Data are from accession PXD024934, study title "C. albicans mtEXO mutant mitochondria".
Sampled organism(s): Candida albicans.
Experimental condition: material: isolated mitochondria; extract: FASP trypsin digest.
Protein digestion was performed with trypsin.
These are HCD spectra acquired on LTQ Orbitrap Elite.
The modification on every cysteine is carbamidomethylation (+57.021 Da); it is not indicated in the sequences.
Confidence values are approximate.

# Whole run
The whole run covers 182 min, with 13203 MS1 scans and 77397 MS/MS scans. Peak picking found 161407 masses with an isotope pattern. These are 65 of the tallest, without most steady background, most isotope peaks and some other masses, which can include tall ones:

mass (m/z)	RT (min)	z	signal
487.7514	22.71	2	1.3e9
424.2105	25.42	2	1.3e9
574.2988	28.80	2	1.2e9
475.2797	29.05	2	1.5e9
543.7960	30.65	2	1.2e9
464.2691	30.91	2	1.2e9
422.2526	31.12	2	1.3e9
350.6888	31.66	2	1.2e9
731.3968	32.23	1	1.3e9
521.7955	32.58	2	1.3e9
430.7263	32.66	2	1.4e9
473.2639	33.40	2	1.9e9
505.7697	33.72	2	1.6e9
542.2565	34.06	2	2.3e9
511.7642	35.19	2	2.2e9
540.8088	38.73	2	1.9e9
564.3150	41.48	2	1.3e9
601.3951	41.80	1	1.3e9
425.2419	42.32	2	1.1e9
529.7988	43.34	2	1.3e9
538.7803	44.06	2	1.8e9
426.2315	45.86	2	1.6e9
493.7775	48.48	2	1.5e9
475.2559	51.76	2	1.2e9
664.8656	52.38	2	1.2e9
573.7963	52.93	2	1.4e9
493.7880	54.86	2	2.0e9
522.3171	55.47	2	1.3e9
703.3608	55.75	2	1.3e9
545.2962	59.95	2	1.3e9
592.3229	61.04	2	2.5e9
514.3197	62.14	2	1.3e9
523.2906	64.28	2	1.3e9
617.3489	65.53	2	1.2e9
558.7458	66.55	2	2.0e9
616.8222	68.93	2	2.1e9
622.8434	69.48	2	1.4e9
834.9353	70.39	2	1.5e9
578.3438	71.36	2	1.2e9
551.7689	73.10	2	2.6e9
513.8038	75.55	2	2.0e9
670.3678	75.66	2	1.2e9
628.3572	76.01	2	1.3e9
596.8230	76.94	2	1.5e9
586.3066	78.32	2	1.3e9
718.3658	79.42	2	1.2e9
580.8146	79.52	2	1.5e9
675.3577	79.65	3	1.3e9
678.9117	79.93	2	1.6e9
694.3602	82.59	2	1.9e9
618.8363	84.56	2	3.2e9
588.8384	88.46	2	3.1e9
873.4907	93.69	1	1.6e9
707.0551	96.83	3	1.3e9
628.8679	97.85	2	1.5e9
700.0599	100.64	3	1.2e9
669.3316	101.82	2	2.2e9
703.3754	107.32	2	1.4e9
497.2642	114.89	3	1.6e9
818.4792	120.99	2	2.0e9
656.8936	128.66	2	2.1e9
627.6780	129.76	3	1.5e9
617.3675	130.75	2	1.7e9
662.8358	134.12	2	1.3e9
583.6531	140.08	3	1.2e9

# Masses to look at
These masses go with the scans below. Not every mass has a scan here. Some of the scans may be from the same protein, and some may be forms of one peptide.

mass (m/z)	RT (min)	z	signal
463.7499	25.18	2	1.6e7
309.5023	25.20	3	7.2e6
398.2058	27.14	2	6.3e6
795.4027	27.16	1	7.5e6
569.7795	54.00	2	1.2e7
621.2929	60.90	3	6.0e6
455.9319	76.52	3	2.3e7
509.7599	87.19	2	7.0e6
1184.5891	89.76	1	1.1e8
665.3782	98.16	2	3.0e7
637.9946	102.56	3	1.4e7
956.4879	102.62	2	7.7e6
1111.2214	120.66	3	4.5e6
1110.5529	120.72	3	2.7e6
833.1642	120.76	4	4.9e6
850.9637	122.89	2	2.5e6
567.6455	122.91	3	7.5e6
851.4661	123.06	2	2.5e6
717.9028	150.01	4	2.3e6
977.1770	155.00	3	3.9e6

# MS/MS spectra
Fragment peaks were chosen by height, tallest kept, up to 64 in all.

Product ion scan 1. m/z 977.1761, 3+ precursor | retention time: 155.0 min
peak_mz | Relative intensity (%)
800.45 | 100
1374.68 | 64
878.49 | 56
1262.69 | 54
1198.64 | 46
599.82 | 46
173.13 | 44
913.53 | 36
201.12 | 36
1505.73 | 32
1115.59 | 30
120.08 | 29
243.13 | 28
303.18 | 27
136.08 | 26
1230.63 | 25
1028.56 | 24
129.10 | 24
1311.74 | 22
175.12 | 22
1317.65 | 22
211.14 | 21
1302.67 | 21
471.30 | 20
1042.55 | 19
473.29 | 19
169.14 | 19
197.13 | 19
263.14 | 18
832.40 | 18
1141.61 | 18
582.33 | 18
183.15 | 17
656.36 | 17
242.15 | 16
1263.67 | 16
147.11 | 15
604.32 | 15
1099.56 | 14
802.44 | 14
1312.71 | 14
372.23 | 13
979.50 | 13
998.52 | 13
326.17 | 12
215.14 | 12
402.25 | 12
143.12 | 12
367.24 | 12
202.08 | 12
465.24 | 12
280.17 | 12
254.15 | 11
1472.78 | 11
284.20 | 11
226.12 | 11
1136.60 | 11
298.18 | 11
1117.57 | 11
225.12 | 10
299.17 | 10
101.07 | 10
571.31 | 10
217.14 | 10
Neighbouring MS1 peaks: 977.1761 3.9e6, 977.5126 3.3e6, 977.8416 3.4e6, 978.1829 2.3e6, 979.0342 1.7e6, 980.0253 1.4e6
Matched peaks: 175.12 (y1 +R), 303.18 (y3 +GA), 402.25 (y4 +V), 473.29 (y5 +A), 604.32 (y6 +M), 800.45 (y8 +PV), 913.53 (y9 +L), 1028.56 (y10 +D), 1115.59 (y11 +S), 1230.63 (y12 +D), 1317.65 (y13 +S), 1374.68 (y14 +G), 1505.73 (y15 +M), 201.12 (b2 +SL), 832.40 (b8), 465.24 (b9++ +P), 1042.55 (b10 +L), 1141.61 (b11 +V), 571.31 (b11++), 1198.64 (b12 +G), 599.82 (b12++), 656.36 (b13++ +I), 254.15 (b3-H2O), 173.13 (a2), 169.14 (internal-PV-CO), 183.15 (internal-PL-CO), 197.13 (internal-PV), 211.14 (internal-PL), 280.17 (internal-SPL-H2O), 284.20 (internal-GII), 298.18 (internal-SPL), 299.17 (internal-AVGA), 326.17 (internal-DLP), 367.24 (internal-PLVG)
Sequence: SLATDKESPLVGIIMGSDSDLPVMAVGAR
Confidence: very high, 99%
From: Phosphoribosylaminoimidazole carboxylase (ADE2, Q92210)

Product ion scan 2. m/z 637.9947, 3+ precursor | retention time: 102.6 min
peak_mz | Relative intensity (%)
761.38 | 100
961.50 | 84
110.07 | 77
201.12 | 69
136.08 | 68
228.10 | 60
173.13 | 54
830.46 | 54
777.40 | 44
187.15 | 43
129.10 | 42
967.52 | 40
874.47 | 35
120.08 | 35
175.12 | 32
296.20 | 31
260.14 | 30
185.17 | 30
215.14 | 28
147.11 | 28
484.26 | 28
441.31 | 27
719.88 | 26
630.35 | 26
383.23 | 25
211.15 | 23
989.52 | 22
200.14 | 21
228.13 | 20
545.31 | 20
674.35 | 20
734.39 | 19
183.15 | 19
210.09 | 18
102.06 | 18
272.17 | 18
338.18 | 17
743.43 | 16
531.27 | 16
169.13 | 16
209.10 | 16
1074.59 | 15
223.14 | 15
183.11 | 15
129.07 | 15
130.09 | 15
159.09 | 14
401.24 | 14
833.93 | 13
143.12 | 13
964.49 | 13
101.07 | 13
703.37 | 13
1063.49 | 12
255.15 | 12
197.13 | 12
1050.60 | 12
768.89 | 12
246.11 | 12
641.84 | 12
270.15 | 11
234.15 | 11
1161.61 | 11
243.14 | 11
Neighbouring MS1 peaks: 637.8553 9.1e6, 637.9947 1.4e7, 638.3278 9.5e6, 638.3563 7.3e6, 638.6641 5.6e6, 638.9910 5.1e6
Matched peaks: 175.12 (y1 +R), 272.17 (y2 +P), 531.27 (y4 +QM), 630.35 (y5 +V), 743.43 (y6 +I), 830.46 (y7 +S), 967.52 (y8 +H), 484.26 (y8++), 641.84 (y11++ +DSL), 719.88 (y13++ +GV), 777.40 (y14++ +D), 833.93 (y15++ +L), 246.11 (b3 +GST), 255.15 (y2-NH3), 228.10 (b3-H2O), 338.18 (internal-SLH), 101.07 (immonium Q), 110.07 (immonium H)
Sequence: GSTLDGVDSLHSIVQMPR
Confidence: very high, 99%
From: Phosphoribosylaminoimidazole carboxylase (ADE2, Q92210)
Probable co-eluting peptide: LSISISEAEVAR (2+), giving 201.12 (b2), 401.24 (b4), 545.31 (y5), 674.35 (y6), 761.38 (y7), 874.47 (y8), 961.50 (y9), 1074.59 (y10), 1161.61 (y11)

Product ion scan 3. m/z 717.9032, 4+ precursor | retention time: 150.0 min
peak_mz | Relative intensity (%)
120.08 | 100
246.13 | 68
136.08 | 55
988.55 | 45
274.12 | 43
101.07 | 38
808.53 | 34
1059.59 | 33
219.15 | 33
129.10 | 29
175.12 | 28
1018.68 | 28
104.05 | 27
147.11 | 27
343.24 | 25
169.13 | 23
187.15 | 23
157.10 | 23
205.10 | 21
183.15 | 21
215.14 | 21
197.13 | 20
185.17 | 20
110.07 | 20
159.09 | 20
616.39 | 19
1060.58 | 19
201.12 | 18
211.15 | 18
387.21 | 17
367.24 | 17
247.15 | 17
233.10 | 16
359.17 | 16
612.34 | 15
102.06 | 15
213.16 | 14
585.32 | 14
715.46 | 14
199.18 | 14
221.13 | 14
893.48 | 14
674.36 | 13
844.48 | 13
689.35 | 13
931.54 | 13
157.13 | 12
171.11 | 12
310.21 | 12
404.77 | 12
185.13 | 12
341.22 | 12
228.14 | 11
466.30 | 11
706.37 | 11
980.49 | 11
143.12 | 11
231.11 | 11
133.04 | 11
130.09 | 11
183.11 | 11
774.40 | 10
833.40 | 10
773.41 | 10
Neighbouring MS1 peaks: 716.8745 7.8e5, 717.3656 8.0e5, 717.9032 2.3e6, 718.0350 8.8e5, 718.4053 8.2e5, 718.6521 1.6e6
Matched peaks: 147.11 (y1 +K), 343.24 (y3 +PV), 808.53 (y8), 404.77 (y8++), 1018.68 (y10 +PL), 274.12 (b2 +CI), 387.21 (b3 +I), 689.35 (b15++), 774.40 (b17++ +VA), 129.10 (y1-H2O), 130.09 (y1-NH3), 133.04 (a1), 246.13 (a2), 310.21 (internal-LPV), 367.24 (internal-PVIG), 466.30 (internal-PVIGV), 104.05 (immonium M), 110.07 (immonium H)
Sequence: CIIAGAGGAAHLPGMVAAMTPLPVIGVPVK
Confidence: high, 90%
From: Phosphoribosylaminoimidazole carboxylase (ADE2, Q92210)

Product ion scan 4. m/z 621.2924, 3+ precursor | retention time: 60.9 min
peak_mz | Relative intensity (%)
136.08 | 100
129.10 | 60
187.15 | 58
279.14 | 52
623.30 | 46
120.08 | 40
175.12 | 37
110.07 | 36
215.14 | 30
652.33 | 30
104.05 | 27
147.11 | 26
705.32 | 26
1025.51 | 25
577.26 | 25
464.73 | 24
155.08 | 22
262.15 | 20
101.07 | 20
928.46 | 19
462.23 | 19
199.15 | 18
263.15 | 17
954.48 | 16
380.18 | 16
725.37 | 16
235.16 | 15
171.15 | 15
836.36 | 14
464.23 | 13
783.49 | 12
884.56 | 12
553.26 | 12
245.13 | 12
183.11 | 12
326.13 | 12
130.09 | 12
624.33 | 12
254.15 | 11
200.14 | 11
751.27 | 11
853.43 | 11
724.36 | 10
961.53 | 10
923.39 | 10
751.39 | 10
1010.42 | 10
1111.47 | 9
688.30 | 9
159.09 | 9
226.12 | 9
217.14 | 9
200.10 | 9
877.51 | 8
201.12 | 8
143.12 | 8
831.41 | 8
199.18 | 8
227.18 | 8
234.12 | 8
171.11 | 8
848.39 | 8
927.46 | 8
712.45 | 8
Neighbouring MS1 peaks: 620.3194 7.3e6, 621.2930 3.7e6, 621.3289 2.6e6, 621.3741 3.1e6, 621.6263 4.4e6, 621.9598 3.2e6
Matched peaks: 175.12 (y1 +R), 262.15 (y2 +S), 462.23 (y4 +AE), 577.26 (y5 +D), 705.32 (y6 +Q), 836.36 (y7 +M), 923.39 (y8 +S), 1010.42 (y9 +S), 1111.47 (y10 +T), 326.13 (b3 +MGH), 553.26 (b5 +IN), 652.33 (b6 +V), 751.39 (b7 +V), 688.30 (y6-NH3), 624.33 (a6), 101.07 (immonium Q), 104.05 (immonium M), 110.07 (immonium H)
Sequence: MGHINVVTSSMQDAESR
Confidence: very high, 99%
From: Phosphoribosylaminoimidazole carboxylase (ADE2, Q92210)

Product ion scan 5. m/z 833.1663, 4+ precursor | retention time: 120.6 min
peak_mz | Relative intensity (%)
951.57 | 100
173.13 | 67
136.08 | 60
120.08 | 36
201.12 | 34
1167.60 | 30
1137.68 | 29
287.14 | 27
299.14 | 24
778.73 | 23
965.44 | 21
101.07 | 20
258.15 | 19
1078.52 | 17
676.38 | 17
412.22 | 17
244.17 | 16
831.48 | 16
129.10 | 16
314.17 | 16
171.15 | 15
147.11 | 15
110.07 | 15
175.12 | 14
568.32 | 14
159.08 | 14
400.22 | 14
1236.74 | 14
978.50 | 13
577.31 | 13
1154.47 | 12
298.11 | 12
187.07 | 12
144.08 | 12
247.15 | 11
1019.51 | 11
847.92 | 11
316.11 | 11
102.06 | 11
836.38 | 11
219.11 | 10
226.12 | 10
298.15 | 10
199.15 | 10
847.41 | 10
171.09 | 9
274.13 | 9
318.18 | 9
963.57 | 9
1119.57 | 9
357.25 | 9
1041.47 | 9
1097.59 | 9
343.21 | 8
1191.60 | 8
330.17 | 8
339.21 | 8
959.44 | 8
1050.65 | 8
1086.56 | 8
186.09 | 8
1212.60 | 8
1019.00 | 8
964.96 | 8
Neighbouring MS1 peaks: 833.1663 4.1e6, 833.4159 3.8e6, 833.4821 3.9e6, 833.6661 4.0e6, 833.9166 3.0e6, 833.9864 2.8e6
Matched peaks: 175.12 (y1 +R), 343.21 (y3 +PA), 577.31 (y5 +YA), 676.38 (y6 +V), 1086.56 (y9 +CHL), 847.41 (y14++), 1019.00 (y17++ +ETI), 1167.60 (y20++ +PTV), 778.73 (y20+++), 201.12 (b2 +SL), 330.17 (b3 +E), 173.13 (a2), 298.11 (internal-EGE-H2O), 316.11 (internal-EGE), 318.18 (internal-VFA), 102.06 (immonium E), 110.07 (immonium H), 120.08 (immonium F), 136.08 (immonium Y), 847.92 (y14++ M+1)
Sequence: SLEGEVFAYPTVETIHENNICHLVYAPAR
Confidence: high, 90%
From: Phosphoribosylaminoimidazole carboxylase (ADE2, Q92210)

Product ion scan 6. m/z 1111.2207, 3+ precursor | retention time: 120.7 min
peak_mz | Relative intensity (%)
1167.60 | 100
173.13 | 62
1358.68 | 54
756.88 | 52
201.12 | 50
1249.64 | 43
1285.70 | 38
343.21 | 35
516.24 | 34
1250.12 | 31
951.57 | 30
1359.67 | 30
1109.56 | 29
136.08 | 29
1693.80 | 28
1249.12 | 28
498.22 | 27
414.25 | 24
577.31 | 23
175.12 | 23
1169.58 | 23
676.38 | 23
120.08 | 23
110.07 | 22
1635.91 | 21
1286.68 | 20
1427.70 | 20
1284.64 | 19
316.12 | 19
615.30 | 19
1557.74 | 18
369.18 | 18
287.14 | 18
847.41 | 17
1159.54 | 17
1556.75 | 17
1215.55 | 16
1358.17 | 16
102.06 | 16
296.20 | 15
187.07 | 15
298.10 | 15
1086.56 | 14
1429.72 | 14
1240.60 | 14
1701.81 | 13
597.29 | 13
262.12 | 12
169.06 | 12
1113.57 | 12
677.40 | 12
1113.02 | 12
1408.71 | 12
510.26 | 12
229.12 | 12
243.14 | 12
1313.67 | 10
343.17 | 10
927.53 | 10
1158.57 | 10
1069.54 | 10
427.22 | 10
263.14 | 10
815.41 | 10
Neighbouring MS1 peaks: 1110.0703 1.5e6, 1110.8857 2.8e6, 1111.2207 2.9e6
Matched peaks: 175.12 (y1 +R), 343.21 (y3 +PA), 414.25 (y4 +A), 577.31 (y5 +Y), 676.38 (y6 +V), 1086.56 (y9 +CHL), 1313.67 (y11 +NI), 1427.70 (y12 +N), 1556.75 (y13 +E), 1693.80 (y14 +H), 847.41 (y14++), 1167.60 (y20++), 1249.12 (y21++ +Y), 1284.64 (y22++ +A), 1358.17 (y23++ +F), 201.12 (b2 +SL), 516.24 (b5 +EGE), 615.30 (b6 +V), 1069.54 (y9-NH3), 1158.57 (y20-H2O++), 1240.60 (y21-NH3++), 369.18 (b4-H2O), 498.22 (b5-H2O), 597.29 (b6-H2O), 173.13 (a2), 169.06 (internal-EG-H2O), 187.07 (internal-EG), 229.12 (internal-EV), 243.14 (internal-LE), 263.14 (internal-VY), 298.10 (internal-EGE-H2O), 316.12 (internal-EGE), 102.06 (immonium E), 110.07 (immonium H), 120.08 (immonium F), 136.08 (immonium Y), 1557.74 (y13 M+1)
Sequence: SLEGEVFAYPTVETIHENNICHLVYAPAR as its M+2 isotope
Confidence: very high, 99%
From: Phosphoribosylaminoimidazole carboxylase (ADE2, Q92210)

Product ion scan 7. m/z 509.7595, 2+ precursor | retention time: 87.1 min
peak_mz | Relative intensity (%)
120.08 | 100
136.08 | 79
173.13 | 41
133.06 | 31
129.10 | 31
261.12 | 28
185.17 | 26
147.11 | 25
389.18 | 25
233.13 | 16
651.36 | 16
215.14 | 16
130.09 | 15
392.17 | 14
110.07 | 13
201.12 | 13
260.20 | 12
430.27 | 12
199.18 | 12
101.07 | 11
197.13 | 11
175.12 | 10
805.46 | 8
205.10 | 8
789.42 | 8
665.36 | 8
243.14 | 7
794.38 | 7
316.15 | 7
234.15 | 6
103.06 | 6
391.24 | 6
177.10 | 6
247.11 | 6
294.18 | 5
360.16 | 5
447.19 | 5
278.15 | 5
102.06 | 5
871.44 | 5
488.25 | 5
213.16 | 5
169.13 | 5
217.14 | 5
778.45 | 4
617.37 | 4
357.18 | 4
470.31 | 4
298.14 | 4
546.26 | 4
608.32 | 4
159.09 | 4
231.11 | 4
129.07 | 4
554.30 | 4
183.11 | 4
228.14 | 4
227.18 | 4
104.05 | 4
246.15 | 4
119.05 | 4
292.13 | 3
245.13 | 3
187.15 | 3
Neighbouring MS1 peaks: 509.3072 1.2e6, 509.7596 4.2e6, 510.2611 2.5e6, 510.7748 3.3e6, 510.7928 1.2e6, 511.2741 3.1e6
Matched peaks: 147.11 (y1 +K), 260.20 (y2 +L), 391.24 (y3 +M), 554.30 (y4 +Y), 651.36 (y5 +P), 871.44 (y7 +GY), 205.10 (b2 +FG), 129.10 (y1-H2O), 130.09 (y1-NH3), 177.10 (a2), 392.17 (internal-PYM), 104.05 (immonium M), 120.08 (immonium F), 136.08 (immonium Y)
Sequence: FGYPYMLK
Confidence: very high, 99%
From: Phosphoribosylaminoimidazole carboxylase (ADE2, Q92210)

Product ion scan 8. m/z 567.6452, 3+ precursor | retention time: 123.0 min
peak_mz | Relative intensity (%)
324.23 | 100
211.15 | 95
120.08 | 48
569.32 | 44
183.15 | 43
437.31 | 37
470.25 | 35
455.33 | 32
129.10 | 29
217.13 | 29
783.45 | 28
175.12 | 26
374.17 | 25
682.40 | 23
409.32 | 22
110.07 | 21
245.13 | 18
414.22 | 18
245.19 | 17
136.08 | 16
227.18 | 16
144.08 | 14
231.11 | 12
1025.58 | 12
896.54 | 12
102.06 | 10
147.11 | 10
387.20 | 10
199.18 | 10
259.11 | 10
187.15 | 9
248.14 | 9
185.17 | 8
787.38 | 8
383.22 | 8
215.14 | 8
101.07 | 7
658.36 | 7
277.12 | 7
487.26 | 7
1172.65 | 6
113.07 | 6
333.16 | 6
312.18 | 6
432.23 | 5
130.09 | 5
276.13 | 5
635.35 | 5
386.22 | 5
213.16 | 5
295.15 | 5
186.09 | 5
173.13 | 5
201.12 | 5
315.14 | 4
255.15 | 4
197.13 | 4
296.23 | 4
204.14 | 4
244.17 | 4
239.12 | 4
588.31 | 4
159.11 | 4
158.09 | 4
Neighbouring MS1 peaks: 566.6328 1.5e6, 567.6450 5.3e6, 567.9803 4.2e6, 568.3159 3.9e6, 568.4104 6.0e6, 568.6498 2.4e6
Matched peaks: 175.12 (y1 +R), 312.18 (y2 +H), 383.22 (y3 +A), 470.25 (y4 +S), 569.32 (y5 +V), 682.40 (y6 +I), 783.45 (y7 +T), 896.54 (y8 +L), 1025.58 (y9 +E), 1172.65 (y10 +F), 635.35 (y11++ +P), 276.13 (b2 +QF), 333.16 (b3 +G), 432.23 (b4 +V), 158.09 (y1-NH3), 295.15 (y2-NH3), 259.11 (b2-NH3), 315.14 (b3-H2O), 414.22 (b4-H2O), 787.38 (b7-H2O), 101.07 (a1), 248.14 (a2), 374.17 (internal-PFE), 487.26 (internal-PFEL), 588.31 (internal-PFELT), 102.06 (immonium E), 110.07 (immonium H), 120.08 (immonium F)
Sequence: QFGVPFELTIVSAHR
Confidence: very high, 99%
From: Phosphoribosylaminoimidazole carboxylase (ADE2, Q92210)

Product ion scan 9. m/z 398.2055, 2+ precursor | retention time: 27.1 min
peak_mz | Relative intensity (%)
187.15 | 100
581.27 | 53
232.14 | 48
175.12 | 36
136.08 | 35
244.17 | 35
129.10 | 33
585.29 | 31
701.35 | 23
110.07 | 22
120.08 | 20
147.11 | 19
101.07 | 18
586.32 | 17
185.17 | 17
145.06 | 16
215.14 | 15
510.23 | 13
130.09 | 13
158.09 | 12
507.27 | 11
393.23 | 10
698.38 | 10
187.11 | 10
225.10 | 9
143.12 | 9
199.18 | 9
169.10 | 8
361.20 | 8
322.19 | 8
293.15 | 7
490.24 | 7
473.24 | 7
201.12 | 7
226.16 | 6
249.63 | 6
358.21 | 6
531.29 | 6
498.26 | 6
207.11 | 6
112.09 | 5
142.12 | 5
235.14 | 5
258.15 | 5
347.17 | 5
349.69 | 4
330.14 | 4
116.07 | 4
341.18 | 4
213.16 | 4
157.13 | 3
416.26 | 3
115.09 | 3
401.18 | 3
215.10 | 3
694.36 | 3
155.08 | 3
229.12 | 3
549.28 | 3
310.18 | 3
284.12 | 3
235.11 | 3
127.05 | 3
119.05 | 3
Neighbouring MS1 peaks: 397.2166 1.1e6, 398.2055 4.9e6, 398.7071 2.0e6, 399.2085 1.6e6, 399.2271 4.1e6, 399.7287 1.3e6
Matched peaks: 175.12 (y1 +R), 232.14 (y2 +G), 347.17 (y3 +D), 510.23 (y4 +Y), 581.27 (y5 +A), 694.36 (y6 +L), 215.14 (b2 +TL), 158.09 (y1-NH3), 330.14 (y3-NH3), 187.15 (a2), 112.09 (immonium R-NH3), 136.08 (immonium Y)
Sequence: TLAYDGR
Confidence: very high, 99%
From: Phosphoribosylaminoimidazole carboxylase (ADE2, Q92210)

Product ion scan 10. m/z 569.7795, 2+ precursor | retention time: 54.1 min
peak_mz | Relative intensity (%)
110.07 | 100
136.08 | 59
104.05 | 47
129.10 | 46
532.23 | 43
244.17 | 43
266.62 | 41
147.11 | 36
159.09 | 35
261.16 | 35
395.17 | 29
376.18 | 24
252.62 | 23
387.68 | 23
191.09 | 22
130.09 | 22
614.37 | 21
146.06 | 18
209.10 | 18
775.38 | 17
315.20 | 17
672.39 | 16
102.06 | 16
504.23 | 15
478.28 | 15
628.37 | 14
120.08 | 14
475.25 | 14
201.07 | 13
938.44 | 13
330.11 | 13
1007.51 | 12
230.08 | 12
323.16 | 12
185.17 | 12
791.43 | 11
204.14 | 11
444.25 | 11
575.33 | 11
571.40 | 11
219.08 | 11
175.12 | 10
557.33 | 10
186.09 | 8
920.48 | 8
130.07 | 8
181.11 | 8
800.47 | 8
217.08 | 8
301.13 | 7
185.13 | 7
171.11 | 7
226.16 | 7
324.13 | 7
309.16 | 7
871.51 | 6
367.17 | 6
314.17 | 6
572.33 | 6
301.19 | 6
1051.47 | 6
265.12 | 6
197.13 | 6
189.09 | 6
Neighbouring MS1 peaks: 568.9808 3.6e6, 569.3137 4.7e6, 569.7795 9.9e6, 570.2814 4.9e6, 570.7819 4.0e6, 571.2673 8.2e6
Matched peaks: 147.11 (y1 +K), 244.17 (y2 +P), 315.20 (y3 +A), 444.25 (y4 +E), 557.33 (y5 +I), 628.37 (y6 +A), 791.43 (y7 +Y), 920.48 (y8 +E), 1007.51 (y9 +S), 219.08 (b2 +MS), 129.10 (y1-H2O), 130.09 (y1-NH3), 226.16 (y2-H2O), 201.07 (b2-H2O), 330.11 (b3-H2O), 191.09 (a2), 314.17 (internal-AIE), 102.06 (immonium E), 104.05 (immonium M), 136.08 (immonium Y)
Sequence: MSEYAIEAPK
Confidence: very high, 99%
From: Phosphoribosylaminoimidazole carboxylase (ADE2, Q92210)

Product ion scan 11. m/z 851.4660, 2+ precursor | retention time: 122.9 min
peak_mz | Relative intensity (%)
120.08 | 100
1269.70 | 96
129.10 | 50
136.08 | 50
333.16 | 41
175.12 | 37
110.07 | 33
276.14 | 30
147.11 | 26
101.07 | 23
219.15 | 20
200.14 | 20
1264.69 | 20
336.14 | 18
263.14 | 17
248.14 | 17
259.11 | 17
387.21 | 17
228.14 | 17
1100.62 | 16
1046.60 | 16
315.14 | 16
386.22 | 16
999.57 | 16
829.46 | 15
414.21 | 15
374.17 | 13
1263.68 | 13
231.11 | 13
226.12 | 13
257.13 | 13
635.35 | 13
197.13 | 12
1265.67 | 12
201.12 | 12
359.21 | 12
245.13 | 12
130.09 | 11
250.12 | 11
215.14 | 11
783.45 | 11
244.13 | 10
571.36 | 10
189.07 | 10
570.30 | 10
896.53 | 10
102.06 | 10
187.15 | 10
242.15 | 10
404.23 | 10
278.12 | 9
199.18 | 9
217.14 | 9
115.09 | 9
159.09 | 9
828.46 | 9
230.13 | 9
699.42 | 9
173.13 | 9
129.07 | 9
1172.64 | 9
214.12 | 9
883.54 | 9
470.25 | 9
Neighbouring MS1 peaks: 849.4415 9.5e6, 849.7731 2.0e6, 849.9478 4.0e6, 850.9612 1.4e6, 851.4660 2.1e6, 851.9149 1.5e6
Matched peaks: 175.12 (y1 +R), 470.25 (y4 +SAH), 783.45 (y7 +TIV), 896.53 (y8 +L), 1172.64 (y10 +FE), 1269.70 (y11 +P), 635.35 (y11++), 276.14 (b2 +QF), 333.16 (b3 +G), 259.11 (b2-NH3), 315.14 (b3-H2O), 414.21 (b4-H2O), 101.07 (a1), 248.14 (a2), 187.15 (internal-LT-CO), 197.13 (internal-VP), 215.14 (internal-LT), 217.14 (internal-PF-CO), 245.13 (internal-PF), 374.17 (internal-PFE), 102.06 (immonium E), 110.07 (immonium H), 120.08 (immonium F)
Sequence: QFGVPFELTIVSAHR as its M+1 isotope
Confidence: very high, 99%
From: Phosphoribosylaminoimidazole carboxylase (ADE2, Q92210)

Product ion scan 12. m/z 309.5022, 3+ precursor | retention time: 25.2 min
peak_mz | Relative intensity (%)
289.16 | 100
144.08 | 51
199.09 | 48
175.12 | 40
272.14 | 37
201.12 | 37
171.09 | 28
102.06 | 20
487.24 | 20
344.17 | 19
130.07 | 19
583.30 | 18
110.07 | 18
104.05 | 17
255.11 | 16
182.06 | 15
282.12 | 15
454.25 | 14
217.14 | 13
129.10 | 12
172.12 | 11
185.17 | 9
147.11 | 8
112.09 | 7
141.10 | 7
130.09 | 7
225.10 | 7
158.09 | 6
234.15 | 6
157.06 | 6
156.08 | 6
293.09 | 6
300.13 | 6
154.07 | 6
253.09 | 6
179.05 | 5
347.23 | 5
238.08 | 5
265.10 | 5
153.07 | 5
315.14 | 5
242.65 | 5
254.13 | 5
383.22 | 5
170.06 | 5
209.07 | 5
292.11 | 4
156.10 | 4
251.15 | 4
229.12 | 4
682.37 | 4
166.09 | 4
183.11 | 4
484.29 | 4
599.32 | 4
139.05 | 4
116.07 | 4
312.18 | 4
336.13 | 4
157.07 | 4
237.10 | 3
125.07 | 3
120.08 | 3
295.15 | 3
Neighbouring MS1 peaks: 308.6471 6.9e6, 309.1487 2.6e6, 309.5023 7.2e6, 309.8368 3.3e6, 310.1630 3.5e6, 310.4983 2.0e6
Matched peaks: 175.12 (y1 +R), 312.18 (y2 +H), 383.22 (y3 +A), 454.25 (y4 +A), 583.30 (y5 +E), 682.37 (y6 +V), 158.09 (y1-NH3), 295.15 (y2-NH3), 217.14 (a2), 102.06 (immonium E), 104.05 (immonium M), 110.07 (immonium H), 112.09 (immonium R-NH3)
Sequence: MIVEAAHR
Confidence: very high, 99%
From: Phosphoribosylaminoimidazole carboxylase (ADE2, Q92210)

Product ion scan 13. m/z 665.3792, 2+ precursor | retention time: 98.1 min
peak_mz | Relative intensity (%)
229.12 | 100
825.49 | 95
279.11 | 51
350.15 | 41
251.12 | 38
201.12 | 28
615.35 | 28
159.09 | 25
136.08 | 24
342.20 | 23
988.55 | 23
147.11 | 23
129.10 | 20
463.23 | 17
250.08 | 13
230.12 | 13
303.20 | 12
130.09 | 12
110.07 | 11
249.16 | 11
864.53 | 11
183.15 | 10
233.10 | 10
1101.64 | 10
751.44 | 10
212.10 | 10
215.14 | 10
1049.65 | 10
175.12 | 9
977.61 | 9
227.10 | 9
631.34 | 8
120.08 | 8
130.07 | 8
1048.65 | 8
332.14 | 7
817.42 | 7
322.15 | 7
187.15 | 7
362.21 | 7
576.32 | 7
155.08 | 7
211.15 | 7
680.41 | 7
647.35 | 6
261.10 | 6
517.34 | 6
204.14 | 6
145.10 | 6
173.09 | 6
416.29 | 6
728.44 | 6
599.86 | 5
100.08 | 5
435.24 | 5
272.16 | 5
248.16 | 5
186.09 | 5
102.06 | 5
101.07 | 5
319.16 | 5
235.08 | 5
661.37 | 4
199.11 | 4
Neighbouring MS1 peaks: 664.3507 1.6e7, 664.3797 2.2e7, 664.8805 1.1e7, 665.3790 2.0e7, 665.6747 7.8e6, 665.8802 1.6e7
Matched peaks: 175.12 (y1 +R), 615.35 (y5), 728.44 (y6 +L), 825.49 (y7 +P), 988.55 (y8 +Y), 1101.64 (y9 +I), 229.12 (b2 +VE), 342.20 (b3 +I), 201.12 (a2), 102.06 (immonium E), 136.08 (immonium Y)
Sequence: VEIYPLPETIR
Confidence: very high, 99%
From: Phosphoribosylaminoimidazole carboxylase (ADE2, Q92210)

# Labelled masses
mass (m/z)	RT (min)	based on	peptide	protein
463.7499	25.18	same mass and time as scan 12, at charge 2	MIVEAAHR	ADE2
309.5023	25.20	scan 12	MIVEAAHR	ADE2
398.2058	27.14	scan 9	TLAYDGR	ADE2
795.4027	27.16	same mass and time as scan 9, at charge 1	TLAYDGR	ADE2
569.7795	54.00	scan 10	MSEYAIEAPK	ADE2
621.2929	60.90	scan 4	MGHINVVTSSMQDAESR	ADE2
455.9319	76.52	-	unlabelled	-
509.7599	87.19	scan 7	FGYPYMLK	ADE2
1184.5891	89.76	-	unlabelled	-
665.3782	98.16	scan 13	VEIYPLPETIR	ADE2
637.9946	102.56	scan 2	GSTLDGVDSLHSIVQMPR	ADE2
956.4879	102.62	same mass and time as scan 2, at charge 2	GSTLDGVDSLHSIVQMPR	ADE2
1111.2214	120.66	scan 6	SLEGEVFAYPTVETIHENNICHLVYAPAR as its M+2 isotope	ADE2
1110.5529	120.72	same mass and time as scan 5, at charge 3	SLEGEVFAYPTVETIHENNICHLVYAPAR	ADE2
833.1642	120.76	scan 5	SLEGEVFAYPTVETIHENNICHLVYAPAR	ADE2
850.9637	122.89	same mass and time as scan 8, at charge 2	QFGVPFELTIVSAHR	ADE2
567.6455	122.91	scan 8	QFGVPFELTIVSAHR	ADE2
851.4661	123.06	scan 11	QFGVPFELTIVSAHR as its M+1 isotope	ADE2
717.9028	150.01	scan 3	CIIAGAGGAAHLPGMVAAMTPLPVIGVPVK	ADE2
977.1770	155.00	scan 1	SLATDKESPLVGIIMGSDSDLPVMAVGAR	ADE2

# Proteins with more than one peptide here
- Scans 1, 2, 3, 4, 5, 6, 7, 8, 9, 10, 11, 12 and 13: 11 peptides of Phosphoribosylaminoimidazole carboxylase (ADE2, Q92210). These scans cover residues 17-24, 91-101, 141-148, 151-157, 199-227, 359-375, 389-417, 421-435, 440-449 and 454-501 of its 568 residues.